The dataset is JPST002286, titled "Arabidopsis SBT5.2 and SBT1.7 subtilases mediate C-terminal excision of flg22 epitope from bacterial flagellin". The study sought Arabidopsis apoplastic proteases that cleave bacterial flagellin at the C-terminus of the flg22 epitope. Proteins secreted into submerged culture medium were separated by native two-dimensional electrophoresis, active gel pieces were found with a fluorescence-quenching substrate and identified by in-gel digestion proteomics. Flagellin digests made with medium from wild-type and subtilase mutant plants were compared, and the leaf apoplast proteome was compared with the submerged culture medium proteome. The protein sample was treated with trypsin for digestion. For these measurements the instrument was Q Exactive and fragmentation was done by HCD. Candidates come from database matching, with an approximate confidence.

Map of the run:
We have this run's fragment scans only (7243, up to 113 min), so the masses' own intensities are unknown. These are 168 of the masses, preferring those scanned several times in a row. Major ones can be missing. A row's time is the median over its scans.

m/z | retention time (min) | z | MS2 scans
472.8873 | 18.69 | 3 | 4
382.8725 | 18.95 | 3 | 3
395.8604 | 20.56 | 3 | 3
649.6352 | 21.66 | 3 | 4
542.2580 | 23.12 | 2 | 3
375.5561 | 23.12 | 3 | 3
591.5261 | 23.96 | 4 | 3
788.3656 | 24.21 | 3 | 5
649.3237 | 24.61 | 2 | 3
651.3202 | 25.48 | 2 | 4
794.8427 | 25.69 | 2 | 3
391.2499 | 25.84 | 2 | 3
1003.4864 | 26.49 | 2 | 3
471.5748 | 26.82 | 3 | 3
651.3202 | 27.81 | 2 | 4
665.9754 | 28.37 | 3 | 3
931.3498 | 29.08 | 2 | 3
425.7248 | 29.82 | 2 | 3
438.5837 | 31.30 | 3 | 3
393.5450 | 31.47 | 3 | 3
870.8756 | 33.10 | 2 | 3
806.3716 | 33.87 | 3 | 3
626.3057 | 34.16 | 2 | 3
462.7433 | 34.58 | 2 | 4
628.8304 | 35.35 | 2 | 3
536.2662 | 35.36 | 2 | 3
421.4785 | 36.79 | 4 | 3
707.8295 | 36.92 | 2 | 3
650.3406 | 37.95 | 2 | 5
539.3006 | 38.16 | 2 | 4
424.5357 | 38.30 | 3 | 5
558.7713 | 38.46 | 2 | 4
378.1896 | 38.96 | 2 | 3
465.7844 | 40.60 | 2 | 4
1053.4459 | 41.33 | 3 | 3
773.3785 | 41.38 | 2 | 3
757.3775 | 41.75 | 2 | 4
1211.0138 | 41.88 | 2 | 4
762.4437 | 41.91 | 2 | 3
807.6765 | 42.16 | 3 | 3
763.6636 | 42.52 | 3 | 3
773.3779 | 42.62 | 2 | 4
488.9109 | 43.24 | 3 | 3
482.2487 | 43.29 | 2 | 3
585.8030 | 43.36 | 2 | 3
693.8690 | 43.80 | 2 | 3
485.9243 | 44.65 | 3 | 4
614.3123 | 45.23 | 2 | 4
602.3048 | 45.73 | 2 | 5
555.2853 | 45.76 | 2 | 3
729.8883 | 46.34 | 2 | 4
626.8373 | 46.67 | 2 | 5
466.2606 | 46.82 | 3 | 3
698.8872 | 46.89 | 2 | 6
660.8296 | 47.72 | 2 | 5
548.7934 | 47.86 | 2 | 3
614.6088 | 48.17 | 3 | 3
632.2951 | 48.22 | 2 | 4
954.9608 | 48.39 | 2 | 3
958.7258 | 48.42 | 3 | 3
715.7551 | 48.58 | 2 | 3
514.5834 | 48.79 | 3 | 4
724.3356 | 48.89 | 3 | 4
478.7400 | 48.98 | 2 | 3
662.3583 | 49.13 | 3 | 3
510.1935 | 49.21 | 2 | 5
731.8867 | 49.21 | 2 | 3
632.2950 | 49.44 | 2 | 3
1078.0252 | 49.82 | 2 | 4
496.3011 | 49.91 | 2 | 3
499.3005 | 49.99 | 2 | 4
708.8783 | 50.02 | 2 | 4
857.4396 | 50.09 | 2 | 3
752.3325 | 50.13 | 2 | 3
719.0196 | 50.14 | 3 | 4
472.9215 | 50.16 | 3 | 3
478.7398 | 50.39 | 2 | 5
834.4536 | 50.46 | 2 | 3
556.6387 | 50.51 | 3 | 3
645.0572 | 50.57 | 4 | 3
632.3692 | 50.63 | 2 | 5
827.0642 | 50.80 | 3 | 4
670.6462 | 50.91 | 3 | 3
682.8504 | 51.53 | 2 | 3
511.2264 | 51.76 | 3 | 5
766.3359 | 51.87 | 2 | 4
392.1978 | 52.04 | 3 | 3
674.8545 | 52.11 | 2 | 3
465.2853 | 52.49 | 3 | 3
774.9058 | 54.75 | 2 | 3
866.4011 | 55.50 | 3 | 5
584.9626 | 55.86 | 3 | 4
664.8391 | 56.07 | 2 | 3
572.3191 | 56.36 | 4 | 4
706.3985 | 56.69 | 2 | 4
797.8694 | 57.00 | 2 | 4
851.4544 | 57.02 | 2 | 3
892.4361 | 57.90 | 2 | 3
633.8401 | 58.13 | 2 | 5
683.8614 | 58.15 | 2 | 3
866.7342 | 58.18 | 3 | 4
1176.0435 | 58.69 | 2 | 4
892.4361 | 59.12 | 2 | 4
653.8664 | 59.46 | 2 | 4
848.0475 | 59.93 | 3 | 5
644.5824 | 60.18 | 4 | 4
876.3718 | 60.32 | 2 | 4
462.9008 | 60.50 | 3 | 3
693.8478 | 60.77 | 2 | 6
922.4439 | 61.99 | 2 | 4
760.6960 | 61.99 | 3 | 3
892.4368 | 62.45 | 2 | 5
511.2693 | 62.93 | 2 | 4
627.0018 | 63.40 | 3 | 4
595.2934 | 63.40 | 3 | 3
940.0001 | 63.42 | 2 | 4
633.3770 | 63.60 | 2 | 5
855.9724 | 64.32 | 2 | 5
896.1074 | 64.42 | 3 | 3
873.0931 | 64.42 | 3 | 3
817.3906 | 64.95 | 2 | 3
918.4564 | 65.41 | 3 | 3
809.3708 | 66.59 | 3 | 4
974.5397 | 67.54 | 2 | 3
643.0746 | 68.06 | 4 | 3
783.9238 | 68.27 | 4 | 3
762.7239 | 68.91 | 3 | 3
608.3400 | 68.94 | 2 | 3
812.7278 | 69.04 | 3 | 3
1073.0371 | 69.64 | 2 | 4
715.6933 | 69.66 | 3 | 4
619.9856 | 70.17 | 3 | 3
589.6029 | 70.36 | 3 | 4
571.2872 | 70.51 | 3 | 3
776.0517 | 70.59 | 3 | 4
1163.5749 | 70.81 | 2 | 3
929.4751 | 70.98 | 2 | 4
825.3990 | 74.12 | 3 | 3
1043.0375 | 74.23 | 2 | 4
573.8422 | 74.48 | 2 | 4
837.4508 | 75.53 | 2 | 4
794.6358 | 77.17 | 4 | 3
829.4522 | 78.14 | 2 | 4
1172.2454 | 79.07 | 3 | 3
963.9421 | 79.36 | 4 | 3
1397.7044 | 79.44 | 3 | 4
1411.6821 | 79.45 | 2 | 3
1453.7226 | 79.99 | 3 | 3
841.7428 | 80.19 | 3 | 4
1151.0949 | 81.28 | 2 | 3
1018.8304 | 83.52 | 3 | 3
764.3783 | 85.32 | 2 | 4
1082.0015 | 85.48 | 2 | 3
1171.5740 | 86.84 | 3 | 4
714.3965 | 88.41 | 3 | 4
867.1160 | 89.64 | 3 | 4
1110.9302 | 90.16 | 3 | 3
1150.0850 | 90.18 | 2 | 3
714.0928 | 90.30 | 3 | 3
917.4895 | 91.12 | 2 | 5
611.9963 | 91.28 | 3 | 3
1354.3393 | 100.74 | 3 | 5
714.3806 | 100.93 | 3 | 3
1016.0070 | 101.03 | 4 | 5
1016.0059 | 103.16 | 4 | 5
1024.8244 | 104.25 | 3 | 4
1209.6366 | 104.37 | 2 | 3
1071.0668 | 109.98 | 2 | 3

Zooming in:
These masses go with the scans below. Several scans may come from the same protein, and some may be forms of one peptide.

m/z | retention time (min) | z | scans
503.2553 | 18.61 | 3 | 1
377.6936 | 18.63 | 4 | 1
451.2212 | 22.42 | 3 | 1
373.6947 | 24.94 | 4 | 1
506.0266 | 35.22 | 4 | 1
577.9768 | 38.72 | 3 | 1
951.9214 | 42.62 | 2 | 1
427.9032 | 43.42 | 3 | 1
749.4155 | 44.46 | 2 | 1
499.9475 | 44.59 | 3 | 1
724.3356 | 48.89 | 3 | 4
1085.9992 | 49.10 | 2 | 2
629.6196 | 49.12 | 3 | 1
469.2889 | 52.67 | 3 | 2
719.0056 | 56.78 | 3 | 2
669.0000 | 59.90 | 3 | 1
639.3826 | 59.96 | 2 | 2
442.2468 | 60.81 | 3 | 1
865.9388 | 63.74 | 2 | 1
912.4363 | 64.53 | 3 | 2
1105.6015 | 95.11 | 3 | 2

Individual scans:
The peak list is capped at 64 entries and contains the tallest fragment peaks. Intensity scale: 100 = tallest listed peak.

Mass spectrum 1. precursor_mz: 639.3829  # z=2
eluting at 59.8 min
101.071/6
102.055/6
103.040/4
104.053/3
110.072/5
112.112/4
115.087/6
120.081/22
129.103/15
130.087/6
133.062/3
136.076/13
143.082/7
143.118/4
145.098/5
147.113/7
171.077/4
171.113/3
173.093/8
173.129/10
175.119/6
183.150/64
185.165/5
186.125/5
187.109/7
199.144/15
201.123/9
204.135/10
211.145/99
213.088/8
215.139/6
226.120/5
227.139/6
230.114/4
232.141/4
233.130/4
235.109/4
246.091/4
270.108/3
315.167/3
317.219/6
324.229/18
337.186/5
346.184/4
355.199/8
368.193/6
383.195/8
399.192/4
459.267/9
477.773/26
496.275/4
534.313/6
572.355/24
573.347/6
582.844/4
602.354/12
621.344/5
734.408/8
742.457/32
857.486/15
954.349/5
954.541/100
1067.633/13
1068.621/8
Match: LPLPDGILINGR
Probability: 85%
Alternatives: LPLPDGLIINGR (prob. 15%)
I/L variants: identical fragment masses.
Protein: hypothetical protein (AXX17_At1g70610, A0A178WJJ9, Arabidopsis thaliana)
Fragment ions for the leading candidate:
101.071/6 (?)
102.055/6 (?)
103.040/4 (?)
104.053/3 (?)
110.072/5 (?)
112.112/4 (?)
115.087/6 (?)
120.081/22 (?)
129.103/15 (?)
130.087/6 (?)
133.062/3 (?)
136.076/13 (?)
143.082/7 (?)
143.118/4 (internal GI-CO)
145.098/5 (?)
147.113/7 (?)
171.077/4 (?)
171.113/3 (internal GI)
173.093/8 (?)
173.129/10 (?)
175.119/6 (y1)
183.150/64 (a2)
185.165/5 (?)
186.125/5 (?)
187.109/7 (?)
199.144/15 (?)
201.123/9 (?)
204.135/10 (?)
211.145/99 (b2)
213.088/8 (internal PD)
215.139/6 (?)
226.120/5 (?)
227.139/6 (?)
230.114/4 (?)
232.141/4 (y2)
233.130/4 (?)
235.109/4 (?)
246.091/4 (?)
270.108/3 (internal PDG)
315.167/3 (?)
317.219/6 (?)
324.229/18 (b3)
337.186/5 (?)
346.184/4 (y3)
355.199/8 (?)
368.193/6 (?)
383.195/8 (internal LPDG)
399.192/4 (?)
459.267/9 (y4)
477.773/26 (y9²⁺)
496.275/4 (internal PDGIL)
534.313/6 (y10²⁺)
572.355/24 (y5)
573.347/6 (?)
582.844/4 (y11²⁺)
602.354/12 (?)
621.344/5 (?)
734.408/8 (?)
742.457/32 (y7)
857.486/15 (y8)
954.349/5 (?)
954.541/100 (y9)
1067.633/13 (y10)
1068.621/8 (?)

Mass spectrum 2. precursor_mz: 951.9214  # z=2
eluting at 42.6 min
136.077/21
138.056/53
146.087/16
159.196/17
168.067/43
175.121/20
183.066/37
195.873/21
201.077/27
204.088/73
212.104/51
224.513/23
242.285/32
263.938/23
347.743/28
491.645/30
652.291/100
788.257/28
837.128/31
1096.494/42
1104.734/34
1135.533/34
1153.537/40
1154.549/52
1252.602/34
Match: NPEYM(+15.99)VGTTELPGYC(+57.02)R
Probability: 90%
Protein: Probable prolyl 4-hydroxylase 4 (P4H4, Q8LAN3, Arabidopsis thaliana)
Fragment ions:
136.077/21 (imm(Y))
138.056/53 (?)
146.087/16 (?)
159.196/17 (?)
168.067/43 (?)
175.121/20 (y1)
183.066/37 (?)
195.873/21 (?)
201.077/27 (?)
204.088/73 (?)
212.104/51 (b2)
224.513/23 (?)
242.285/32 (?)
263.938/23 (?)
347.743/28 (?)
491.645/30 (?)
652.291/100 (y5)
788.257/28 (?)
837.128/31 (?)
1096.494/42 (?)
1104.734/34 (?)
1135.533/34 (y10-H2O)
1153.537/40 (y10)
1154.549/52 (y10+i)
1252.602/34 (y11)

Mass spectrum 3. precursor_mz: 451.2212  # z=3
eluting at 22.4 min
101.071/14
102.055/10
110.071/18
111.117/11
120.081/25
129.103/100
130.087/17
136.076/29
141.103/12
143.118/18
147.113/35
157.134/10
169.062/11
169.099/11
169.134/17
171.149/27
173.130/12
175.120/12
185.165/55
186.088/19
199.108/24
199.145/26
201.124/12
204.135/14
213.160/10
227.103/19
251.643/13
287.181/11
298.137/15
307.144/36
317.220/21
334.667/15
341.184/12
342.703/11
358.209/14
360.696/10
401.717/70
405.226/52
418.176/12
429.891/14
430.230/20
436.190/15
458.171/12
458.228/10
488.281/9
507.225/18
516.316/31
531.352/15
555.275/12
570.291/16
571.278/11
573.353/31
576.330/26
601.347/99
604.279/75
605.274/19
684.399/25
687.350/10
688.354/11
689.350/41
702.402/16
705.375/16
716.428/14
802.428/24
Match: TRFPVM(+15.99)PAEC(+57.02)K
Probability: 99%
Protein: Xyloglucan endotransglucosylase/hydrolase protein 4 (XTH4, Q39099, Arabidopsis thaliana)
Fragment ions:
101.071/14 (?)
102.055/10 (imm(E))
110.071/18 (?)
111.117/11 (?)
120.081/25 (imm(F))
129.103/100 (y1-H2O)
130.087/17 (y1-NH3)
136.076/29 (?)
141.103/12 (?)
143.118/18 (?)
147.113/35 (y1)
157.134/10 (?)
169.062/11 (?)
169.099/11 (?)
169.134/17 (?)
171.149/27 (?)
173.130/12 (?)
175.120/12 (?)
185.165/55 (?)
186.088/19 (?)
199.108/24 (?)
199.145/26 (?)
201.124/12 (?)
204.135/14 (?)
213.160/10 (?)
227.103/19 (?)
251.643/13 (b4²⁺)
287.181/11 (?)
298.137/15 (?)
307.144/36 (y2)
317.220/21 (?)
334.667/15 (?)
341.184/12 (?)
342.703/11 (?)
358.209/14 (?)
360.696/10 (?)
401.717/70 (?)
405.226/52 (b3)
418.176/12 (y3-H2O)
429.891/14 (prec-CH4SO³⁺)
430.230/20 (prec-CH4SO³⁺+i)
436.190/15 (y3)
458.171/12 (internal PAEC(+57.02))
458.228/10 (?)
488.281/9 (?)
507.225/18 (y4)
516.316/31 (?)
531.352/15 (?)
555.275/12 (?)
570.291/16 (?)
571.278/11 (?)
573.353/31 (a5)
576.330/26 (?)
601.347/99 (b5)
604.279/75 (y5)
605.274/19 (?)
684.399/25 (?)
687.350/10 (?)
688.354/11 (?)
689.350/41 (?)
702.402/16 (?)
705.375/16 (?)
716.428/14 (?)
802.428/24 (?)

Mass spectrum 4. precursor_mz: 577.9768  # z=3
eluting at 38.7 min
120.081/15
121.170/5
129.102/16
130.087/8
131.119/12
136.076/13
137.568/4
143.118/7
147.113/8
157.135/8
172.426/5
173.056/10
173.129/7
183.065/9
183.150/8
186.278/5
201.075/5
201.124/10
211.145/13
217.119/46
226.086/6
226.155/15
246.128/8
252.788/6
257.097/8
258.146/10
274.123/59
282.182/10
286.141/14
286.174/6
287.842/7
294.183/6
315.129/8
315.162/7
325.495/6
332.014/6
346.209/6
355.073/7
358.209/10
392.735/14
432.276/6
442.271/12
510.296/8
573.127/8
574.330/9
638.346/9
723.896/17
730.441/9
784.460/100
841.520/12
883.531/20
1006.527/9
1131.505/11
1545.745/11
Match: no confident match

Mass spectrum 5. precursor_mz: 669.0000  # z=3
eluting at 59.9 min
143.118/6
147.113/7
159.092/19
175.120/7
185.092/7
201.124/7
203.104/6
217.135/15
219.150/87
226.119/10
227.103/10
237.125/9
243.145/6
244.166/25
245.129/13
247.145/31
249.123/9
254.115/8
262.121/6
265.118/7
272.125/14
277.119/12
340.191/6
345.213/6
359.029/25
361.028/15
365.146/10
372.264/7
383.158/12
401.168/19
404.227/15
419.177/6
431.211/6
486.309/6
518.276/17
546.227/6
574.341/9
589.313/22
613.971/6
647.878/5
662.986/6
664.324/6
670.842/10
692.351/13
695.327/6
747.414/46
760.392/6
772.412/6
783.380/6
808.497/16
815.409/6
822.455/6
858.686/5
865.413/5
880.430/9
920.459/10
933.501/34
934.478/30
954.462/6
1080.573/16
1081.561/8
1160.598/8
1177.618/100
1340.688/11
Match: VFESTTYPFWGGFNKPK
Probability: 99%
Protein: non-specific serine/threonine protein kinase (C24_LOCUS1888, A0A5S9V131, Arabidopsis thaliana)
Fragment ions:
143.118/6 (?)
147.113/7 (y1)
159.092/19 (imm(W))
175.120/7 (?)
185.092/7 (internal TT-H2O)
201.124/7 (?)
203.104/6 (internal TT)
217.135/15 (internal PF-CO)
219.150/87 (a2)
226.119/10 (?)
227.103/10 (?)
237.125/9 (internal TY-CO)
243.145/6 (internal NK)
244.166/25 (y2)
245.129/13 (internal PF)
247.145/31 (b2)
249.123/9 (internal FE-CO)
254.115/8 (?)
262.121/6 (internal FN)
265.118/7 (internal TY)
272.125/14 (?)
277.119/12 (internal FE)
340.191/6 (?)
345.213/6 (?)
359.029/25 (?)
361.028/15 (?)
365.146/10 (?)
372.264/7 (y3)
383.158/12 (?)
401.168/19 (?)
404.227/15 (?)
419.177/6 (internal ESTT)
431.211/6 (internal PFW)
486.309/6 (y4)
518.276/17 (?)
546.227/6 (?)
574.341/9 (?)
589.313/22 (y10²⁺)
613.971/6 (?)
647.878/5 (?)
662.986/6 (prec-H2O³⁺)
664.324/6 (?)
670.842/10 (y11²⁺)
692.351/13 (?)
695.327/6 (?)
747.414/46 (y7)
760.392/6 (?)
772.412/6 (?)
783.380/6 (?)
808.497/16 (?)
815.409/6 (y14²⁺)
822.455/6 (?)
858.686/5 (?)
865.413/5 (?)
880.430/9 (?)
920.459/10 (?)
933.501/34 (y8)
934.478/30 (?)
954.462/6 (?)
1080.573/16 (y9)
1081.561/8 (?)
1160.598/8 (y10-NH3)
1177.618/100 (y10)
1340.688/11 (y11)

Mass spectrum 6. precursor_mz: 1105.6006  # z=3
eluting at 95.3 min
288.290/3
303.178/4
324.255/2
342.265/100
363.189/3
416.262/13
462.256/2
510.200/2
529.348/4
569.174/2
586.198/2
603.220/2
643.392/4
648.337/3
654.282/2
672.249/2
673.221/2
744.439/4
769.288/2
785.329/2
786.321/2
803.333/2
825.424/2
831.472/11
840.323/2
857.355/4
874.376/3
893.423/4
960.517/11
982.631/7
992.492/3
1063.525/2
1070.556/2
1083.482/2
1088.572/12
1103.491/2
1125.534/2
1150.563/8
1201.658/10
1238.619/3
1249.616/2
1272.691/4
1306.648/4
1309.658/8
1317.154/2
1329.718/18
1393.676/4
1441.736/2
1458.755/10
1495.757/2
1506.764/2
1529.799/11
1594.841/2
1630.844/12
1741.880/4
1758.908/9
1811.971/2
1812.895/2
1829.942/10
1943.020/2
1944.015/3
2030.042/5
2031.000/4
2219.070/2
Match: unknown
Seems to contain ions of: LIHSGGPYGENLAWGSGDLSGVSAVNMWVSEK, charge 3, m/z 1106.53; its peaks: y3 = 363.189, y4 = 462.256, y5 = 648.337, b8 = 825.424, y7 = 893.423, y8 = 992.492, y9 = 1063.525, b11 = 1125.534, y10 = 1150.563, b12 = 1238.619, y11 = 1249.616, y12 = 1306.648, b13 = 1309.658, y13 = 1393.676, y14 = 1506.764

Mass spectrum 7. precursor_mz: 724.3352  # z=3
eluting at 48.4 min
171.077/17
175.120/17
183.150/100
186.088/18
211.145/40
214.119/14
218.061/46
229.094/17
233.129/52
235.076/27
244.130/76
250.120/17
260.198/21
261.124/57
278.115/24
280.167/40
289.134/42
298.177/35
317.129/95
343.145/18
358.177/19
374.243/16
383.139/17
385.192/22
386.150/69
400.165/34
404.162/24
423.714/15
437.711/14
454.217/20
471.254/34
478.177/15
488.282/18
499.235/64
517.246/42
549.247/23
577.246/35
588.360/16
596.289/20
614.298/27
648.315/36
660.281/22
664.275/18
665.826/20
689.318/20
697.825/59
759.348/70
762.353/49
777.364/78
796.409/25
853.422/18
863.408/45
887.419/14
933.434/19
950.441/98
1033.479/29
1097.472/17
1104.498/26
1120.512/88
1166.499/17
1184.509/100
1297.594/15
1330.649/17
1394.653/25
Match: C(+57.02)GVSIPYPISM(+15.99)STNC(+57.02)NNIK
Probability: 99%
Protein: Non-specific lipid-transfer protein 3 (LTP3, Q9LLR7, Arabidopsis thaliana)
Fragment ions:
171.077/17 (?)
175.120/17 (?)
183.150/100 (internal IP-CO)
186.088/18 (?)
211.145/40 (internal IP)
214.119/14 (?)
218.061/46 (b2)
229.094/17 (internal NN)
233.129/52 (internal PY-CO)
235.076/27 (internal SM(+15.99))
244.130/76 (internal GVS)
250.120/17 (?)
260.198/21 (y2)
261.124/57 (internal PY)
278.115/24 (?)
280.167/40 (internal SIP-H2O)
289.134/42 (a3)
298.177/35 (internal SIP)
317.129/95 (b3)
343.145/18 (?)
358.177/19 (internal PYP)
374.243/16 (y3)
383.139/17 (?)
385.192/22 (?)
386.150/69 (b4-H2O)
400.165/34 (?)
404.162/24 (b4)
423.714/15 (?)
437.711/14 (?)
454.217/20 (?)
471.254/34 (y4-NH3)
478.177/15 (?)
488.282/18 (y4)
499.235/64 (b5-H2O)
517.246/42 (b5)
549.247/23 (y9²⁺)
577.246/35 (?)
588.360/16 (?)
596.289/20 (b6-H2O)
614.298/27 (b6)
648.315/36 (y5)
660.281/22 (?)
664.275/18 (?)
665.826/20 (y12-CH4SO²⁺)
689.318/20 (y12-NH3²⁺)
697.825/59 (y12²⁺)
759.348/70 (b7-H2O)
762.353/49 (y6)
777.364/78 (b7)
796.409/25 (?)
853.422/18 (?)
863.408/45 (y7)
887.419/14 (?)
933.434/19 (?)
950.441/98 (y8)
1033.479/29 (y9-CH4SO)
1097.472/17 (y9)
1104.498/26 (?)
1120.512/88 (y10-CH4SO)
1166.499/17 (y10-H2O)
1184.509/100 (y10)
1297.594/15 (y11)
1330.649/17 (y12-CH4SO)
1394.653/25 (y12)

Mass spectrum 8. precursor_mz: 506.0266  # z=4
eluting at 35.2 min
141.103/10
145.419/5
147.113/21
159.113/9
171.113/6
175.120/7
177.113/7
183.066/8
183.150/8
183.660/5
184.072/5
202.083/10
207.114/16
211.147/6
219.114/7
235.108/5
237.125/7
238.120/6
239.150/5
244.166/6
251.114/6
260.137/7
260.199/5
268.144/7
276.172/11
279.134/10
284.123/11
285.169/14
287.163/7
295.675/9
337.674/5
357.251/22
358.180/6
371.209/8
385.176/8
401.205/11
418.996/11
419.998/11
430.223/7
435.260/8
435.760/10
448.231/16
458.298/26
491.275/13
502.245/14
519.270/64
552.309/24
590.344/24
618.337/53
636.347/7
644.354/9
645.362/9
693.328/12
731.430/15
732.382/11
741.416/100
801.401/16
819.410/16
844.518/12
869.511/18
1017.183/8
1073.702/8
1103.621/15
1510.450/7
Match: QRYAVNSVSFKPADTPLK
Probability: 99%
Protein: hypothetical protein (AXX17_At1g70610, A0A178WJJ9, Arabidopsis thaliana)
Fragment ions:
141.103/10 (?)
145.419/5 (?)
147.113/21 (y1)
159.113/9 (?)
171.113/6 (internal AV)
175.120/7 (?)
177.113/7 (?)
183.066/8 (?)
183.150/8 (internal PL-CO)
183.660/5 (?)
184.072/5 (internal NS-H2O)
202.083/10 (internal NS)
207.114/16 (internal YA-CO)
211.147/6 (internal PL)
219.114/7 (?)
235.108/5 (internal YA)
237.125/7 (?)
238.120/6 (?)
239.150/5 (?)
244.166/6 (?)
251.114/6 (?)
260.137/7 (b4²⁺)
260.199/5 (y2)
268.144/7 (b2-NH3)
276.172/11 (internal FK)
279.134/10 (?)
284.123/11 (internal PAD)
285.169/14 (b2)
287.163/7 (y5²⁺)
295.675/9 (?)
337.674/5 (?)
357.251/22 (y3)
358.180/6 (b6-NH3²⁺)
371.209/8 (y7²⁺)
385.176/8 (?)
401.205/11 (b7-H2O²⁺)
418.996/11 (?)
419.998/11 (?)
430.223/7 (b3-H2O)
435.260/8 (y8²⁺)
435.760/10 (?)
448.231/16 (b3)
458.298/26 (y4)
491.275/13 (a4)
502.245/14 (b4-NH3)
519.270/64 (b4)
552.309/24 (y10²⁺)
590.344/24 (a5)
618.337/53 (b5)
636.347/7 (y12-H2O²⁺)
644.354/9 (y6)
645.362/9 (y12²⁺)
693.328/12 (?)
731.430/15 (?)
732.382/11 (b6)
741.416/100 (y7)
801.401/16 (b7-H2O)
819.410/16 (b7)
844.518/12 (?)
869.511/18 (y8)
1017.183/8 (?)
1073.702/8 (?)
1103.621/15 (y10)
1510.450/7 (?)

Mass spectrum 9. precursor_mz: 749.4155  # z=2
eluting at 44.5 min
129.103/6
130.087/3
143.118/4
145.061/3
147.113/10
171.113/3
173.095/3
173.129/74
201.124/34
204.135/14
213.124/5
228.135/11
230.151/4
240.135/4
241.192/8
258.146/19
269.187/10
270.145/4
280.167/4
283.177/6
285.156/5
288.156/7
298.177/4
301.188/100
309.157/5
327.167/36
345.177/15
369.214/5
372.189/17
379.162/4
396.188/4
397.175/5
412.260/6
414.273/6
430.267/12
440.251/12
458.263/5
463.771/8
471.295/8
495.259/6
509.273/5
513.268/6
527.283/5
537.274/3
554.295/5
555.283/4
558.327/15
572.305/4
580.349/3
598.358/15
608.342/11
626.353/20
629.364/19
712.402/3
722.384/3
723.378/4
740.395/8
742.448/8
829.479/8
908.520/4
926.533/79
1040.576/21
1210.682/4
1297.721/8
Match: SISGLNPSLASGLPGK
Probability: 99%
Protein: Non-specific lipid-transfer protein 3 (LTP3, Q9LLR7, Arabidopsis thaliana)
Fragment ions:
129.103/6 (y1-H2O)
130.087/3 (y1-NH3)
143.118/4 (internal GL-CO)
145.061/3 (internal SG)
147.113/10 (y1)
171.113/3 (internal GL)
173.095/3 (?)
173.129/74 (a2)
201.124/34 (b2)
204.135/14 (y2)
213.124/5 (?)
228.135/11 (internal LN)
230.151/4 (?)
240.135/4 (internal ISG-H2O)
241.192/8 (?)
258.146/19 (internal ISG)
269.187/10 (?)
270.145/4 (b3-H2O)
280.167/4 (internal PSL-H2O)
283.177/6 (y3-H2O)
285.156/5 (internal GLN)
288.156/7 (b3)
298.177/4 (internal PSL)
301.188/100 (y3)
309.157/5 (?)
327.167/36 (b4-H2O)
345.177/15 (b4)
369.214/5 (internal PSLA)
372.189/17 (internal SGLN)
379.162/4 (?)
396.188/4 (?)
397.175/5 (?)
412.260/6 (?)
414.273/6 (y4)
430.267/12 (a5)
440.251/12 (b5-H2O)
458.263/5 (b5)
463.771/8 (y10²⁺)
471.295/8 (y5)
495.259/6 (?)
509.273/5 (?)
513.268/6 (internal PSLASG)
527.283/5 (?)
537.274/3 (?)
554.295/5 (b6-H2O)
555.283/4 (b6-NH3)
558.327/15 (y6)
572.305/4 (b6)
580.349/3 (?)
598.358/15 (?)
608.342/11 (?)
626.353/20 (?)
629.364/19 (y7)
712.402/3 (?)
722.384/3 (?)
723.378/4 (?)
740.395/8 (?)
742.448/8 (y8)
829.479/8 (y9)
908.520/4 (y10-H2O)
926.533/79 (y10)
1040.576/21 (y11)
1210.682/4 (y13)
1297.721/8 (y14)

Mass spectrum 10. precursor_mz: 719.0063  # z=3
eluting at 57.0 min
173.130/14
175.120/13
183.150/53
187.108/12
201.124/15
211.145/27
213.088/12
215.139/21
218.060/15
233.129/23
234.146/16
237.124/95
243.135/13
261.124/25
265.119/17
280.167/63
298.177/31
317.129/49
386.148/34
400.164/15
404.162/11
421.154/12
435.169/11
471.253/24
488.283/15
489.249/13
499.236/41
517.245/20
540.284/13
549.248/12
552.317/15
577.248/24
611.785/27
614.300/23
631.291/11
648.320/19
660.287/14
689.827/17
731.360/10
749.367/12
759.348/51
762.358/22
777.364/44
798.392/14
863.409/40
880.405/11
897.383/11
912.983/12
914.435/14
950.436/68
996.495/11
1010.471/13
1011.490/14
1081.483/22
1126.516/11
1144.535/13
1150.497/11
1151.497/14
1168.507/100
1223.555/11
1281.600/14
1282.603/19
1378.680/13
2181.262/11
Against scan 7, the neutral mass is about 15.99 Da lighter. The peaks in common include scan 7's b5, b6, b7, y4, y5, y6, y7 and y8. Moved by the same mass, divided by the ion's charge: scan 7's y9 to 1081.483, y10 to 1168.507, y11 to 1281.600, y12²⁺ to 689.827.
Match: C(+57.02)GVSIPYPISMSTNC(+57.02)NNIK
Probability: 99%
Protein: Non-specific lipid-transfer protein 3 (LTP3, Q9LLR7, Arabidopsis thaliana)
Fragment ions:
173.130/14 (internal SI-CO)
175.120/13 (?)
183.150/53 (internal IP-CO)
187.108/12 (internal VS)
201.124/15 (internal SI)
211.145/27 (internal IP)
213.088/12 (?)
215.139/21 (?)
218.060/15 (b2)
233.129/23 (internal PY-CO)
234.146/16 (?)
237.124/95 (?)
243.135/13 (?)
261.124/25 (internal PY)
265.119/17 (?)
280.167/63 (internal SIP-H2O)
298.177/31 (internal SIP)
317.129/49 (b3)
386.148/34 (b4-H2O)
400.164/15 (?)
404.162/11 (b4)
421.154/12 (?)
435.169/11 (?)
471.253/24 (y4-NH3)
488.283/15 (y4)
489.249/13 (a5)
499.236/41 (b5-H2O)
517.245/20 (b5)
540.284/13 (?)
549.248/12 (?)
552.317/15 (?)
577.248/24 (?)
611.785/27 (?)
614.300/23 (b6)
631.291/11 (y5-NH3)
648.320/19 (y5)
660.287/14 (?)
689.827/17 (y12²⁺)
731.360/10 (?)
749.367/12 (a7)
759.348/51 (b7-H2O)
762.358/22 (y6)
777.364/44 (b7)
798.392/14 (?)
863.409/40 (y7)
880.405/11 (?)
897.383/11 (?)
912.983/12 (?)
914.435/14 (?)
950.436/68 (y8)
996.495/11 (?)
1010.471/13 (?)
1011.490/14 (?)
1081.483/22 (y9)
1126.516/11 (?)
1144.535/13 (?)
1150.497/11 (y10-H2O)
1151.497/14 (y10-NH3)
1168.507/100 (y10)
1223.555/11 (?)
1281.600/14 (y11)
1282.603/19 (y11+i)
1378.680/13 (?)
2181.262/11 (?)

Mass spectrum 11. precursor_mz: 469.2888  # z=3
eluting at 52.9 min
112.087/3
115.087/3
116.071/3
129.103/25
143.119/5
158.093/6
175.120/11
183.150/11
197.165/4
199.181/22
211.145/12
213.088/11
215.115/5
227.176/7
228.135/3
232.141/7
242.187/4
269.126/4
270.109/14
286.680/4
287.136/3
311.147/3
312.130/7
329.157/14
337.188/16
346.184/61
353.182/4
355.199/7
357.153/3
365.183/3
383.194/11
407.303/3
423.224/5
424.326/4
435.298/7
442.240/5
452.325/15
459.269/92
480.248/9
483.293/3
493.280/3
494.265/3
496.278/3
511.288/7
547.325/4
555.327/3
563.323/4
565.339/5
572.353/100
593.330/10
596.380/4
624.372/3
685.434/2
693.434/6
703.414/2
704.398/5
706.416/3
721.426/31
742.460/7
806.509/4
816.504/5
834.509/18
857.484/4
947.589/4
Compared with scan 1, the neutral mass is about 128.09 Da heavier. Recurring here: that scan's y1, y2, y3, y4, y5, y7 and y8. Moved by the same mass: scan 1's b3 to 452.325 (b4 here).
Match: KLPLPDGILINGR
Probability: 99%
Protein: hypothetical protein (AXX17_At1g70610, A0A178WJJ9, Arabidopsis thaliana)
Fragment ions:
112.087/3 (imm(R-NH3))
115.087/3 (?)
116.071/3 (?)
129.103/25 (?)
143.119/5 (?)
158.093/6 (y1-NH3)
175.120/11 (y1)
183.150/11 (internal LP-CO)
197.165/4 (?)
199.181/22 (internal IL-CO)
211.145/12 (internal LP)
213.088/11 (internal PD)
215.115/5 (y2-NH3)
227.176/7 (internal IL)
228.135/3 (internal IN)
232.141/7 (y2)
242.187/4 (b2)
269.126/4 (?)
270.109/14 (internal PDG)
286.680/4 (y5²⁺)
287.136/3 (?)
311.147/3 (?)
312.130/7 (?)
329.157/14 (y3-NH3)
337.188/16 (?)
346.184/61 (y3)
353.182/4 (?)
355.199/7 (?)
357.153/3 (?)
365.183/3 (?)
383.194/11 (internal LPDG)
407.303/3 (?)
423.224/5 (internal PLPD)
424.326/4 (a4)
435.298/7 (b4-NH3)
442.240/5 (y4-NH3)
452.325/15 (b4)
459.269/92 (y4)
480.248/9 (internal PLPDG)
483.293/3 (?)
493.280/3 (?)
494.265/3 (?)
496.278/3 (internal PDGIL)
511.288/7 (?)
547.325/4 (?)
555.327/3 (y5-NH3)
563.323/4 (?)
565.339/5 (?)
572.353/100 (y5)
593.330/10 (internal PLPDGI)
596.380/4 (?)
624.372/3 (?)
685.434/2 (y6)
693.434/6 (a7)
703.414/2 (b7-H2O)
704.398/5 (b7-NH3)
706.416/3 (?)
721.426/31 (b7)
742.460/7 (y7)
806.509/4 (?)
816.504/5 (b8-H2O)
834.509/18 (b8)
857.484/4 (y8)
947.589/4 (b9)

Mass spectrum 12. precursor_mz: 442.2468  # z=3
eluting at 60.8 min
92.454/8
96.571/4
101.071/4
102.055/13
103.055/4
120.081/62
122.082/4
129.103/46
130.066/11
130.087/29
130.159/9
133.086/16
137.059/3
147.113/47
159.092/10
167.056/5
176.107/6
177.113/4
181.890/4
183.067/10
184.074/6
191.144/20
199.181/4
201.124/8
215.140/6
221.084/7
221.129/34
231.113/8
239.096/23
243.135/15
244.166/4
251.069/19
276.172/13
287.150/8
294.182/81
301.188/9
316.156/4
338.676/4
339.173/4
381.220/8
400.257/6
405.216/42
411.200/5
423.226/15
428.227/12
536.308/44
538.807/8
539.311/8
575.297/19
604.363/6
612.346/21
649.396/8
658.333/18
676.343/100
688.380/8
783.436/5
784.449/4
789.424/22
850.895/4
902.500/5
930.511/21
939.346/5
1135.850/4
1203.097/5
Match: TFRVGDILEFK
Probability: 99%
Protein: Uclacyanin-2 (At2g44790, O80517, Arabidopsis thaliana)
Fragment ions:
92.454/8 (?)
96.571/4 (?)
101.071/4 (?)
102.055/13 (imm(E))
103.055/4 (?)
120.081/62 (imm(F))
122.082/4 (?)
129.103/46 (y1-H2O)
130.066/11 (?)
130.087/29 (y1-NH3)
130.159/9 (?)
133.086/16 (?)
137.059/3 (?)
147.113/47 (y1)
159.092/10 (?)
167.056/5 (?)
176.107/6 (?)
177.113/4 (?)
181.890/4 (?)
183.067/10 (?)
184.074/6 (?)
191.144/20 (?)
199.181/4 (?)
201.124/8 (?)
215.140/6 (internal LE-CO)
221.084/7 (?)
221.129/34 (a2)
231.113/8 (b2-H2O)
239.096/23 (?)
243.135/15 (internal LE)
244.166/4 (?)
251.069/19 (?)
276.172/13 (y2-H2O)
287.150/8 (?)
294.182/81 (y2)
301.188/9 (?)
316.156/4 (?)
338.676/4 (b6²⁺)
339.173/4 (?)
381.220/8 (?)
400.257/6 (?)
405.216/42 (y3-H2O)
411.200/5 (?)
423.226/15 (y3)
428.227/12 (internal RVGD)
536.308/44 (y4)
538.807/8 (y9²⁺)
539.311/8 (y9²⁺+i)
575.297/19 (?)
604.363/6 (?)
612.346/21 (y10²⁺)
649.396/8 (y5)
658.333/18 (b6-H2O)
676.343/100 (b6)
688.380/8 (?)
783.436/5 (?)
784.449/4 (?)
789.424/22 (b7)
850.895/4 (?)
902.500/5 (b8)
930.511/21 (?)
939.346/5 (?)
1135.850/4 (?)
1203.097/5 (?)

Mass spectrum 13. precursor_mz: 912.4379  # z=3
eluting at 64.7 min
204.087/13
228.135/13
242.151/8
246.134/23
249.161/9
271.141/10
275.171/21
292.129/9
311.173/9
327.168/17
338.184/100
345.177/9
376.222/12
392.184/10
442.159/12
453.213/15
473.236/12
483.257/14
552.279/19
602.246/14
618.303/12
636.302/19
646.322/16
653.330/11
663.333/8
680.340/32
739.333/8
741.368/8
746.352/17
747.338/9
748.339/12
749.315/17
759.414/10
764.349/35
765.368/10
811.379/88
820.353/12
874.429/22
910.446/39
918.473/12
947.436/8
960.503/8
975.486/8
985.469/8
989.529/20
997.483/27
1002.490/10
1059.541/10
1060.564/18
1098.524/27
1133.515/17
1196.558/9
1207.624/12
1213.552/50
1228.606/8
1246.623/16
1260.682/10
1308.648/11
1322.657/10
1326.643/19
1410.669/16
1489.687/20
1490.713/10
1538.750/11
Match: SGSIQYQPTGGGIYLDTSVMQVDYR
Probability: 99%
Protein: hypothetical protein (AXX17_At1g70610, A0A178WJJ9, Arabidopsis thaliana)
Fragment ions:
204.087/13 (?)
228.135/13 (internal QV)
242.151/8 (internal IQ)
246.134/23 (?)
249.161/9 (?)
271.141/10 (?)
275.171/21 (?)
292.129/9 (internal QY)
311.173/9 (?)
327.168/17 (b4-H2O)
338.184/100 (y2)
345.177/9 (b4)
376.222/12 (?)
392.184/10 (internal YLD)
442.159/12 (?)
453.213/15 (y3)
473.236/12 (b5)
483.257/14 (internal PTGGGI)
552.279/19 (y4)
602.246/14 (?)
618.303/12 (?)
636.302/19 (b6)
646.322/16 (?)
653.330/11 (?)
663.333/8 (?)
680.340/32 (y5)
739.333/8 (?)
741.368/8 (?)
746.352/17 (b7-H2O)
747.338/9 (b7-NH3)
748.339/12 (?)
749.315/17 (?)
759.414/10 (?)
764.349/35 (b7)
765.368/10 (?)
811.379/88 (y6)
820.353/12 (?)
874.429/22 (?)
910.446/39 (y7)
918.473/12 (?)
947.436/8 (?)
960.503/8 (?)
975.486/8 (?)
985.469/8 (?)
989.529/20 (?)
997.483/27 (y8)
1002.490/10 (?)
1059.541/10 (?)
1060.564/18 (?)
1098.524/27 (y9)
1133.515/17 (b12)
1196.558/9 (?)
1207.624/12 (?)
1213.552/50 (y10)
1228.606/8 (b13-H2O)
1246.623/16 (b13)
1260.682/10 (?)
1308.648/11 (y11-H2O)
1322.657/10 (?)
1326.643/19 (y11)
1410.669/16 (?)
1489.687/20 (y12)
1490.713/10 (?)
1538.750/11 (?)

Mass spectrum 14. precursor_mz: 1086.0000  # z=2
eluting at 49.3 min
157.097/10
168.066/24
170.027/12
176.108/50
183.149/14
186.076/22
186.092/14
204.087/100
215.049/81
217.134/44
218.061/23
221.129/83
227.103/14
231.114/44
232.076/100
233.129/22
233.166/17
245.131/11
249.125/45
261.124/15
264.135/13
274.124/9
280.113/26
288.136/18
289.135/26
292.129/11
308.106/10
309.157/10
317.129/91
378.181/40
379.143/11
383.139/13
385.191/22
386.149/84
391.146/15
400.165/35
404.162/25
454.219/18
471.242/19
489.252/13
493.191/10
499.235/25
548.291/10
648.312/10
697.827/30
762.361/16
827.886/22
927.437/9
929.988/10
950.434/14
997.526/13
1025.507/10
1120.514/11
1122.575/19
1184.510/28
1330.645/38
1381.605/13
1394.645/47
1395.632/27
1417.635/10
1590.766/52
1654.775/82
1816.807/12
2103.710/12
The same neutral mass as scan 7, in a different charge state. Shared peaks include that scan's b3, b4, y5, y6, y8, y10, y12 and y12²⁺.
Match: C(+57.02)GVSIPYPISM(+15.99)STNC(+57.02)NNIK
Probability: 99%
Protein: Non-specific lipid-transfer protein 3 (LTP3, Q9LLR7, Arabidopsis thaliana)
Fragment ions:
157.097/10 (?)
168.066/24 (?)
170.027/12 (?)
176.108/50 (?)
183.149/14 (?)
186.076/22 (?)
186.092/14 (?)
204.087/100 (?)
215.049/81 (?)
217.134/44 (?)
218.061/23 (b2)
221.129/83 (?)
227.103/14 (?)
231.114/44 (?)
232.076/100 (?)
233.129/22 (?)
233.166/17 (?)
245.131/11 (?)
249.125/45 (?)
261.124/15 (?)
264.135/13 (?)
274.124/9 (?)
280.113/26 (?)
288.136/18 (?)
289.135/26 (a3)
292.129/11 (?)
308.106/10 (?)
309.157/10 (?)
317.129/91 (b3)
378.181/40 (?)
379.143/11 (?)
383.139/13 (?)
385.191/22 (?)
386.149/84 (b4-H2O)
391.146/15 (?)
400.165/35 (?)
404.162/25 (b4)
454.219/18 (?)
471.242/19 (?)
489.252/13 (?)
493.191/10 (?)
499.235/25 (b5-H2O)
548.291/10 (?)
648.312/10 (y5)
697.827/30 (y12²⁺)
762.361/16 (y6)
827.886/22 (y14²⁺)
927.437/9 (?)
929.988/10 (?)
950.434/14 (y8)
997.526/13 (?)
1025.507/10 (?)
1120.514/11 (y10-CH4SO)
1122.575/19 (?)
1184.510/28 (y10)
1330.645/38 (y12-CH4SO)
1381.605/13 (?)
1394.645/47 (y12)
1395.632/27 (?)
1417.635/10 (?)
1590.766/52 (y14-CH4SO)
1654.775/82 (y14)
1816.807/12 (?)
2103.710/12 (?)

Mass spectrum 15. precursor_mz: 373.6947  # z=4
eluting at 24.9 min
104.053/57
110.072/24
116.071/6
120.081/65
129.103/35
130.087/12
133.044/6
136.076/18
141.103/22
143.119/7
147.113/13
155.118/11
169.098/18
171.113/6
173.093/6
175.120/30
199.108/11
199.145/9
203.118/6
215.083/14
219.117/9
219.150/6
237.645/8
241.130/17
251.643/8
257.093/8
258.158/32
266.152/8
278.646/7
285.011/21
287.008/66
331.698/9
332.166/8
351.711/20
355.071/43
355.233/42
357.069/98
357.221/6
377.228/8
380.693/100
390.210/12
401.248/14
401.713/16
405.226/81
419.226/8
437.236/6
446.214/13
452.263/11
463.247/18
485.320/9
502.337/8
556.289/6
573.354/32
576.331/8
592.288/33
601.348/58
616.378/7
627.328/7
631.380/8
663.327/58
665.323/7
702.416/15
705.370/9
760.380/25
Compared with scan 3, this peptide measures about 140.11 Da heavier. The peaks in common include that scan's b3, b4²⁺ and b5.
Match: TRFPVMPAEC(+57.02)KR
Probability: 99%
Protein: Xyloglucan endotransglucosylase/hydrolase protein 4 (XTH4, Q39099, Arabidopsis thaliana)
Fragment ions:
104.053/57 (imm(M))
110.072/24 (?)
116.071/6 (?)
120.081/65 (imm(F))
129.103/35 (?)
130.087/12 (?)
133.044/6 (imm(C(cam)))
136.076/18 (?)
141.103/22 (internal PA-CO)
143.119/7 (?)
147.113/13 (?)
155.118/11 (?)
169.098/18 (internal PA)
171.113/6 (?)
173.093/6 (?)
175.120/30 (y1)
199.108/11 (?)
199.145/9 (?)
203.118/6 (b3²⁺)
215.083/14 (?)
219.117/9 (?)
219.150/6 (?)
237.645/8 (?)
241.130/17 (b2-NH3)
251.643/8 (b4²⁺)
257.093/8 (?)
258.158/32 (b2)
266.152/8 (?)
278.646/7 (?)
285.011/21 (?)
287.008/66 (?)
331.698/9 (?)
332.166/8 (y5²⁺)
351.711/20 (?)
355.071/43 (?)
355.233/42 (?)
357.069/98 (?)
357.221/6 (?)
377.228/8 (a3)
380.693/100 (y6²⁺)
390.210/12 (?)
401.248/14 (?)
401.713/16 (?)
405.226/81 (b3)
419.226/8 (?)
437.236/6 (?)
446.214/13 (y7²⁺)
452.263/11 (?)
463.247/18 (y3)
485.320/9 (?)
502.337/8 (?)
556.289/6 (?)
573.354/32 (a5)
576.331/8 (?)
592.288/33 (y4)
601.348/58 (b5)
616.378/7 (?)
627.328/7 (?)
631.380/8 (?)
663.327/58 (y5)
665.323/7 (?)
702.416/15 (?)
705.370/9 (?)
760.380/25 (y6)

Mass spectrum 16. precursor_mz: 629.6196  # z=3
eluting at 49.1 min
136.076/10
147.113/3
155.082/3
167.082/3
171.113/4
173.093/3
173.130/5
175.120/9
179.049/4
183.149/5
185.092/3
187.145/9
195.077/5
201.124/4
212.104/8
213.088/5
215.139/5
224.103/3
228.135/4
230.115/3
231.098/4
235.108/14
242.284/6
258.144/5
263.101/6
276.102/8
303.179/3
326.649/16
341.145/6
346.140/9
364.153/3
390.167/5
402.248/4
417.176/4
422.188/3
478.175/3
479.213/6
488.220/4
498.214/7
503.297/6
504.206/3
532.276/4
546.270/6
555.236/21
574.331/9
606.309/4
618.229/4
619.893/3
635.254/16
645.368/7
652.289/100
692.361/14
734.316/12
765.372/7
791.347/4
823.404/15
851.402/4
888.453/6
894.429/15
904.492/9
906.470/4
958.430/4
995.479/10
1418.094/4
Relative to scan 2, this peptide measures about 15.99 Da lighter. The peaks in common include that scan's b2, y1 and y5.
Match: NPEYMVGTTELPGYC(+57.02)R
Probability: 99%
Protein: Probable prolyl 4-hydroxylase 4 (P4H4, Q8LAN3, Arabidopsis thaliana)
Fragment ions:
136.076/10 (imm(Y))
147.113/3 (?)
155.082/3 (internal PG)
167.082/3 (?)
171.113/4 (?)
173.093/3 (?)
173.130/5 (?)
175.120/9 (y1)
179.049/4 (?)
183.149/5 (?)
185.092/3 (?)
187.145/9 (?)
195.077/5 (b2-NH3)
201.124/4 (?)
212.104/8 (b2)
213.088/5 (internal TE-H2O)
215.139/5 (?)
224.103/3 (?)
228.135/4 (?)
230.115/3 (?)
231.098/4 (internal TE)
235.108/14 (?)
242.284/6 (?)
258.144/5 (internal VGT)
263.101/6 (?)
276.102/8 (?)
303.179/3 (?)
326.649/16 (y5²⁺)
341.145/6 (b3)
346.140/9 (?)
364.153/3 (?)
390.167/5 (internal PEY)
402.248/4 (?)
417.176/4 (?)
422.188/3 (?)
478.175/3 (internal PGYC(+57.02))
479.213/6 (?)
488.220/4 (?)
498.214/7 (y3)
503.297/6 (?)
504.206/3 (b4)
532.276/4 (?)
546.270/6 (?)
555.236/21 (y4)
574.331/9 (?)
606.309/4 (?)
618.229/4 (b5-NH3)
619.893/3 (?)
635.254/16 (b5)
645.368/7 (?)
652.289/100 (y5)
692.361/14 (?)
734.316/12 (b6)
765.372/7 (y6)
791.347/4 (b7)
823.404/15 (?)
851.402/4 (?)
888.453/6 (?)
894.429/15 (y7)
904.492/9 (?)
906.470/4 (?)
958.430/4 (?)
995.479/10 (y8)
1418.094/4 (?)

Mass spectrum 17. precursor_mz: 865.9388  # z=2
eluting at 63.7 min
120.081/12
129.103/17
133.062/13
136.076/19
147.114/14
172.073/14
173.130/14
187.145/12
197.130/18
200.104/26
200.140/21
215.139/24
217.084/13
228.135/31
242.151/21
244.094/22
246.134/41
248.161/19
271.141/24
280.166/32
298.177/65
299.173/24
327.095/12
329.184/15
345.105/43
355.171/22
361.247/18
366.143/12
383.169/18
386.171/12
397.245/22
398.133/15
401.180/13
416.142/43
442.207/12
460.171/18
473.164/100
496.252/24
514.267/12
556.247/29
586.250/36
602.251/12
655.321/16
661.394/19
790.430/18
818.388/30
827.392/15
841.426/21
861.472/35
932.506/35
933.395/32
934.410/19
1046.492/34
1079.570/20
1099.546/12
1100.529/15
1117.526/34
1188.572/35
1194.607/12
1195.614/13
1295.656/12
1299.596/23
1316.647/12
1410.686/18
Match: ITTVQAAIDYVNSHQA
Probability: 99%
Protein: Acyl carrier protein (acpP, P80923, Pseudomonas syringae)
Fragment ions:
120.081/12 (?)
129.103/17 (?)
133.062/13 (?)
136.076/19 (imm(Y))
147.114/14 (?)
172.073/14 (?)
173.130/14 (?)
187.145/12 (a2)
197.130/18 (b2-H2O)
200.104/26 (y2-H2O)
200.140/21 (?)
215.139/24 (b2)
217.084/13 (?)
228.135/31 (?)
242.151/21 (?)
244.094/22 (?)
246.134/41 (?)
248.161/19 (?)
271.141/24 (internal QAA)
280.166/32 (?)
298.177/65 (b3-H2O)
299.173/24 (internal VQA)
327.095/12 (?)
329.184/15 (internal TVQ)
345.105/43 (?)
355.171/22 (y3)
361.247/18 (?)
366.143/12 (?)
383.169/18 (?)
386.171/12 (?)
397.245/22 (b4-H2O)
398.133/15 (?)
401.180/13 (?)
416.142/43 (?)
442.207/12 (y4)
460.171/18 (?)
473.164/100 (?)
496.252/24 (?)
514.267/12 (?)
556.247/29 (y5)
586.250/36 (?)
602.251/12 (?)
655.321/16 (y6)
661.394/19 (?)
790.430/18 (?)
818.388/30 (y7)
827.392/15 (?)
841.426/21 (?)
861.472/35 (?)
932.506/35 (?)
933.395/32 (y8)
934.410/19 (?)
1046.492/34 (y9)
1079.570/20 (?)
1099.546/12 (?)
1100.529/15 (?)
1117.526/34 (y10)
1188.572/35 (y11)
1194.607/12 (?)
1195.614/13 (?)
1295.656/12 (?)
1299.596/23 (y12-NH3)
1316.647/12 (y12)
1410.686/18 (?)

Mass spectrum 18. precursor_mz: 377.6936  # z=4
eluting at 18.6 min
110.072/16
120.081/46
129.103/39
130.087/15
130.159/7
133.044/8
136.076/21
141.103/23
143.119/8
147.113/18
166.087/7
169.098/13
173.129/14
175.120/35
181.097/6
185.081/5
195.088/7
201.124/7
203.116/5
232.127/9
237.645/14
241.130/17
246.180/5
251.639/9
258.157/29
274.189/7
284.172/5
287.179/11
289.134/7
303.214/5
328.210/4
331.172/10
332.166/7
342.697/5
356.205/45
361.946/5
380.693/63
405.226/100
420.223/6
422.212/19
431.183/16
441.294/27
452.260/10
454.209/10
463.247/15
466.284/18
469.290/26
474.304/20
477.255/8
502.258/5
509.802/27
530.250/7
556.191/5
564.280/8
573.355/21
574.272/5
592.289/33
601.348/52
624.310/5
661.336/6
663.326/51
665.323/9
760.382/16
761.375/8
Relative to scan 15, this peptide measures about 16.00 Da heavier. The peaks in common include that scan's b5, y1, y3, y4, y5, y5²⁺, y6 and y6²⁺. Shifted by that mass, divided by the ion's charge: that scan's y7²⁺ to 454.209.
Match: TRFPVM(+15.99)PAEC(+57.02)KR
Probability: 99%
Protein: Xyloglucan endotransglucosylase/hydrolase protein 4 (XTH4, Q39099, Arabidopsis thaliana)
Fragment ions:
110.072/16 (?)
120.081/46 (imm(F))
129.103/39 (?)
130.087/15 (?)
130.159/7 (?)
133.044/8 (imm(C(cam)))
136.076/21 (?)
141.103/23 (internal PA-CO)
143.119/8 (?)
147.113/18 (?)
166.087/7 (?)
169.098/13 (internal PA)
173.129/14 (?)
175.120/35 (y1)
181.097/6 (?)
185.081/5 (?)
195.088/7 (?)
201.124/7 (?)
203.116/5 (b3²⁺)
232.127/9 (y3²⁺)
237.645/14 (?)
241.130/17 (b2-NH3)
246.180/5 (?)
251.639/9 (?)
258.157/29 (b2)
274.189/7 (?)
284.172/5 (?)
287.179/11 (?)
289.134/7 (internal C(+57.02)K)
303.214/5 (y2)
328.210/4 (?)
331.172/10 (?)
332.166/7 (y5²⁺)
342.697/5 (?)
356.205/45 (?)
361.946/5 (?)
380.693/63 (y6²⁺)
405.226/100 (b3)
420.223/6 (?)
422.212/19 (y7-CH4SO²⁺)
431.183/16 (?)
441.294/27 (?)
452.260/10 (?)
454.209/10 (y7²⁺)
463.247/15 (y3)
466.284/18 (?)
469.290/26 (?)
474.304/20 (?)
477.255/8 (?)
502.258/5 (?)
509.802/27 (?)
530.250/7 (?)
556.191/5 (?)
564.280/8 (?)
573.355/21 (a5)
574.272/5 (y4-H2O)
592.289/33 (y4)
601.348/52 (b5)
624.310/5 (?)
661.336/6 (?)
663.326/51 (y5)
665.323/9 (?)
760.382/16 (y6)
761.375/8 (?)

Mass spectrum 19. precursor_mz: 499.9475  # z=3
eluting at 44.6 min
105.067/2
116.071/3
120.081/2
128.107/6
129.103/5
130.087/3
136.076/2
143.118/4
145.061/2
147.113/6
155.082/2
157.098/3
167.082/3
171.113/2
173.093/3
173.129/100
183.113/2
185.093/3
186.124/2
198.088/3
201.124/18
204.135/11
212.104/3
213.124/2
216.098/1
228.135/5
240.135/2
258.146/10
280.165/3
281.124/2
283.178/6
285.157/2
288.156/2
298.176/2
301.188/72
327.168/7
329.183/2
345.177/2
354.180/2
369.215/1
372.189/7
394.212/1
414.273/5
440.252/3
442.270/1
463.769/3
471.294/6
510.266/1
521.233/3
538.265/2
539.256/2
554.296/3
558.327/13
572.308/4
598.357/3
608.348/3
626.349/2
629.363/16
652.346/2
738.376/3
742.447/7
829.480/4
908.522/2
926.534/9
Same neutral mass as scan 9, at another charge and at about the same time. The peaks in common include that scan's y4, y5, y6, y7, y8, y9, y10 and y10²⁺.
Match: SISGLNPSLASGLPGK
Probability: 99%
Protein: Non-specific lipid-transfer protein 3 (LTP3, Q9LLR7, Arabidopsis thaliana)
Fragment ions:
105.067/2 (?)
116.071/3 (?)
120.081/2 (?)
128.107/6 (?)
129.103/5 (y1-H2O)
130.087/3 (y1-NH3)
136.076/2 (?)
143.118/4 (internal GL-CO)
145.061/2 (internal SG)
147.113/6 (y1)
155.082/2 (internal PG)
157.098/3 (internal PS-CO)
167.082/3 (internal PS-H2O)
171.113/2 (internal GL)
173.093/3 (?)
173.129/100 (a2)
183.113/2 (b2-H2O)
185.093/3 (internal PS)
186.124/2 (y2-H2O)
198.088/3 (internal ASG-H2O)
201.124/18 (b2)
204.135/11 (y2)
212.104/3 (internal NP)
213.124/2 (?)
216.098/1 (internal ASG)
228.135/5 (internal LN)
240.135/2 (internal ISG-H2O)
258.146/10 (internal ISG)
280.165/3 (internal PSL-H2O)
281.124/2 (?)
283.178/6 (y3-H2O)
285.157/2 (internal GLN)
288.156/2 (b3)
298.176/2 (internal PSL)
301.188/72 (y3)
327.168/7 (b4-H2O)
329.183/2 (internal LASG)
345.177/2 (b4)
354.180/2 (?)
369.215/1 (internal PSLA)
372.189/7 (internal SGLN)
394.212/1 (?)
414.273/5 (y4)
440.252/3 (b5-H2O)
442.270/1 (?)
463.769/3 (y10²⁺)
471.294/6 (y5)
510.266/1 (?)
521.233/3 (?)
538.265/2 (?)
539.256/2 (?)
554.296/3 (b6-H2O)
558.327/13 (y6)
572.308/4 (b6)
598.357/3 (?)
608.348/3 (?)
626.349/2 (?)
629.363/16 (y7)
652.346/2 (?)
738.376/3 (b8-H2O)
742.447/7 (y8)
829.480/4 (y9)
908.522/2 (y10-H2O)
926.534/9 (y10)

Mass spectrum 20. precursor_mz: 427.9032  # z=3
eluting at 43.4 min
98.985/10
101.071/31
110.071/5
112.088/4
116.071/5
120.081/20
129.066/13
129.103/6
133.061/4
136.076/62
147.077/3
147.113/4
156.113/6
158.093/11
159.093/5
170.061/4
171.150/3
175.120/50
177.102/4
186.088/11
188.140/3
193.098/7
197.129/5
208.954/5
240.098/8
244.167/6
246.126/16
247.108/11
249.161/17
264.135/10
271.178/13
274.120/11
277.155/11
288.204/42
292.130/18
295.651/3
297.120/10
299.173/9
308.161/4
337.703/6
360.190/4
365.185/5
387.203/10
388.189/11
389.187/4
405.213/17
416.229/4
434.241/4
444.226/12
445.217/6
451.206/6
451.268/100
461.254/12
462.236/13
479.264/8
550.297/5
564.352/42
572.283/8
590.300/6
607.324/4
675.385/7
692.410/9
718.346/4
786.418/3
Match: QYLGQQLYLR
Probability: 99%
Protein: hypothetical protein (AXX17_At1g70610, A0A178WJJ9, Arabidopsis thaliana)
Fragment ions:
98.985/10 (?)
101.071/31 (a1)
110.071/5 (?)
112.088/4 (imm(R-NH3))
116.071/5 (?)
120.081/20 (?)
129.066/13 (?)
129.103/6 (?)
133.061/4 (?)
136.076/62 (imm(Y))
147.077/3 (?)
147.113/4 (?)
156.113/6 (?)
158.093/11 (y1-NH3)
159.093/5 (?)
170.061/4 (?)
171.150/3 (?)
175.120/50 (y1)
177.102/4 (?)
186.088/11 (internal GQ)
188.140/3 (?)
193.098/7 (?)
197.129/5 (?)
208.954/5 (?)
240.098/8 (?)
244.167/6 (?)
246.126/16 (?)
247.108/11 (?)
249.161/17 (internal YL-CO)
264.135/10 (a2)
271.178/13 (y2-NH3)
274.120/11 (b2-H2O)
277.155/11 (internal YL)
288.204/42 (y2)
292.130/18 (b2)
295.651/3 (?)
297.120/10 (?)
299.173/9 (internal LGQ)
308.161/4 (?)
337.703/6 (?)
360.190/4 (?)
365.185/5 (?)
387.203/10 (b3-H2O)
388.189/11 (b3-NH3)
389.187/4 (?)
405.213/17 (b3)
416.229/4 (?)
434.241/4 (y3-NH3)
444.226/12 (b4-H2O)
445.217/6 (?)
451.206/6 (?)
451.268/100 (y3)
461.254/12 (?)
462.236/13 (b4)
479.264/8 (?)
550.297/5 (?)
564.352/42 (y4)
572.283/8 (b5-H2O)
590.300/6 (b5)
607.324/4 (?)
675.385/7 (y5-NH3)
692.410/9 (y5)
718.346/4 (?)
786.418/3 (?)

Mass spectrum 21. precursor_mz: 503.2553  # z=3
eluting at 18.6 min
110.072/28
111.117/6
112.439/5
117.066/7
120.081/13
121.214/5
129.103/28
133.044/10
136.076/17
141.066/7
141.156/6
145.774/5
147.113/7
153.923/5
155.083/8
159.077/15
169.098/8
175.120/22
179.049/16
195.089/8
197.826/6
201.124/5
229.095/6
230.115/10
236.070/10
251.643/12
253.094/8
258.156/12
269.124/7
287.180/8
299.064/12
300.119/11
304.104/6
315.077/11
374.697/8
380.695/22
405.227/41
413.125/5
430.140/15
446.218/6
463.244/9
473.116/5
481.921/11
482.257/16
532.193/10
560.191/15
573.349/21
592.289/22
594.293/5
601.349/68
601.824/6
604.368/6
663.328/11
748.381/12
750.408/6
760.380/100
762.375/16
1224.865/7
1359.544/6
Same neutral mass as scan 18, at another charge and at about the same time. The peaks in common include that scan's b3, b5, y1, y3, y4, y5, y6 and y6²⁺.
Match: TRFPVM(+15.99)PAEC(+57.02)KR
Probability: 99%
Protein: Xyloglucan endotransglucosylase/hydrolase protein 4 (XTH4, Q39099, Arabidopsis thaliana)
Fragment ions:
110.072/28 (?)
111.117/6 (?)
112.439/5 (?)
117.066/7 (?)
120.081/13 (imm(F))
121.214/5 (?)
129.103/28 (?)
133.044/10 (imm(C(cam)))
136.076/17 (?)
141.066/7 (?)
141.156/6 (?)
145.774/5 (?)
147.113/7 (?)
153.923/5 (?)
155.083/8 (?)
159.077/15 (?)
169.098/8 (internal PA)
175.120/22 (y1)
179.049/16 (?)
195.089/8 (?)
197.826/6 (?)
201.124/5 (?)
229.095/6 (?)
230.115/10 (?)
236.070/10 (?)
251.643/12 (b4²⁺)
253.094/8 (?)
258.156/12 (b2)
269.124/7 (?)
287.180/8 (?)
299.064/12 (?)
300.119/11 (?)
304.104/6 (?)
315.077/11 (?)
374.697/8 (b6²⁺)
380.695/22 (y6²⁺)
405.227/41 (b3)
413.125/5 (?)
430.140/15 (?)
446.218/6 (y3-NH3)
463.244/9 (y3)
473.116/5 (?)
481.921/11 (prec-CH4SO³⁺)
482.257/16 (prec-CH4SO³⁺+i)
532.193/10 (?)
560.191/15 (?)
573.349/21 (a5)
592.289/22 (y4)
594.293/5 (?)
601.349/68 (b5)
601.824/6 (?)
604.368/6 (?)
663.328/11 (y5)
748.381/12 (b6)
750.408/6 (?)
760.380/100 (y6)
762.375/16 (?)
1224.865/7 (?)
1359.544/6 (?)

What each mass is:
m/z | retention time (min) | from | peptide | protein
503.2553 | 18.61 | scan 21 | TRFPVM(+15.99)PAEC(+57.02)KR | XTH4
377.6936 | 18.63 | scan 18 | TRFPVM(+15.99)PAEC(+57.02)KR | XTH4
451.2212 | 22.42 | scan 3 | TRFPVM(+15.99)PAEC(+57.02)K | XTH4
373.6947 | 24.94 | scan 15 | TRFPVMPAEC(+57.02)KR | XTH4
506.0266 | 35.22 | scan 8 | QRYAVNSVSFKPADTPLK | hypothetical protein (A0A178WJJ9)
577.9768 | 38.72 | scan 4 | unknown | -
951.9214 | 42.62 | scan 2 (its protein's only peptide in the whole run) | NPEYM(+15.99)VGTTELPGYC(+57.02)R | P4H4 (rests on one peptide)
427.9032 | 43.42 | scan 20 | QYLGQQLYLR | hypothetical protein (A0A178WJJ9)
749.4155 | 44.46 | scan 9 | SISGLNPSLASGLPGK | LTP3
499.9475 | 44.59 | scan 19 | SISGLNPSLASGLPGK | LTP3
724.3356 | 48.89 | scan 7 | C(+57.02)GVSIPYPISM(+15.99)STNC(+57.02)NNIK | LTP3
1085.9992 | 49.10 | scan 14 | C(+57.02)GVSIPYPISM(+15.99)STNC(+57.02)NNIK | LTP3
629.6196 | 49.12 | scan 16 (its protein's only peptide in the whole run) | NPEYMVGTTELPGYC(+57.02)R | P4H4 (rests on one peptide)
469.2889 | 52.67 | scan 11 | KLPLPDGILINGR | hypothetical protein (A0A178WJJ9)
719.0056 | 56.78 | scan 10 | C(+57.02)GVSIPYPISMSTNC(+57.02)NNIK | LTP3
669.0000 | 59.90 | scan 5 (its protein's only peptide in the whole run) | VFESTTYPFWGGFNKPK | non-specific serine/threonine protein kinase (A0A5S9V131) (rests on one peptide)
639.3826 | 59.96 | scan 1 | LPLPDGILINGR | hypothetical protein (A0A178WJJ9)
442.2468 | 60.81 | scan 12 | TFRVGDILEFK | At2g44790
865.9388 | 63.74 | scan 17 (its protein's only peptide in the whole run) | ITTVQAAIDYVNSHQA | acpP (rests on one peptide)
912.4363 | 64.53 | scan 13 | SGSIQYQPTGGGIYLDTSVMQVDYR | hypothetical protein (A0A178WJJ9)
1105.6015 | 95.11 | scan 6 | unknown | -

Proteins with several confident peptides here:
- Scans 1, 8, 11, 13 and 20: 5 peptides of hypothetical protein (AXX17_At1g70610, A0A178WJJ9, Arabidopsis thaliana). These scans cover residues 185-197, 363-380, 393-417 and 500-509 of its 541 residues.
- Scans 3, 15, 18 and 21: 2 peptides of Xyloglucan endotransglucosylase/hydrolase protein 4 (XTH4, Q39099, Arabidopsis thaliana). These scans cover residues 281-292 of its 296 residues.
- Scans 7, 9, 10, 14 and 19: 2 peptides of Non-specific lipid-transfer protein 3 (LTP3, Q9LLR7, Arabidopsis thaliana). These scans cover residues 81-115 of its 115 residues.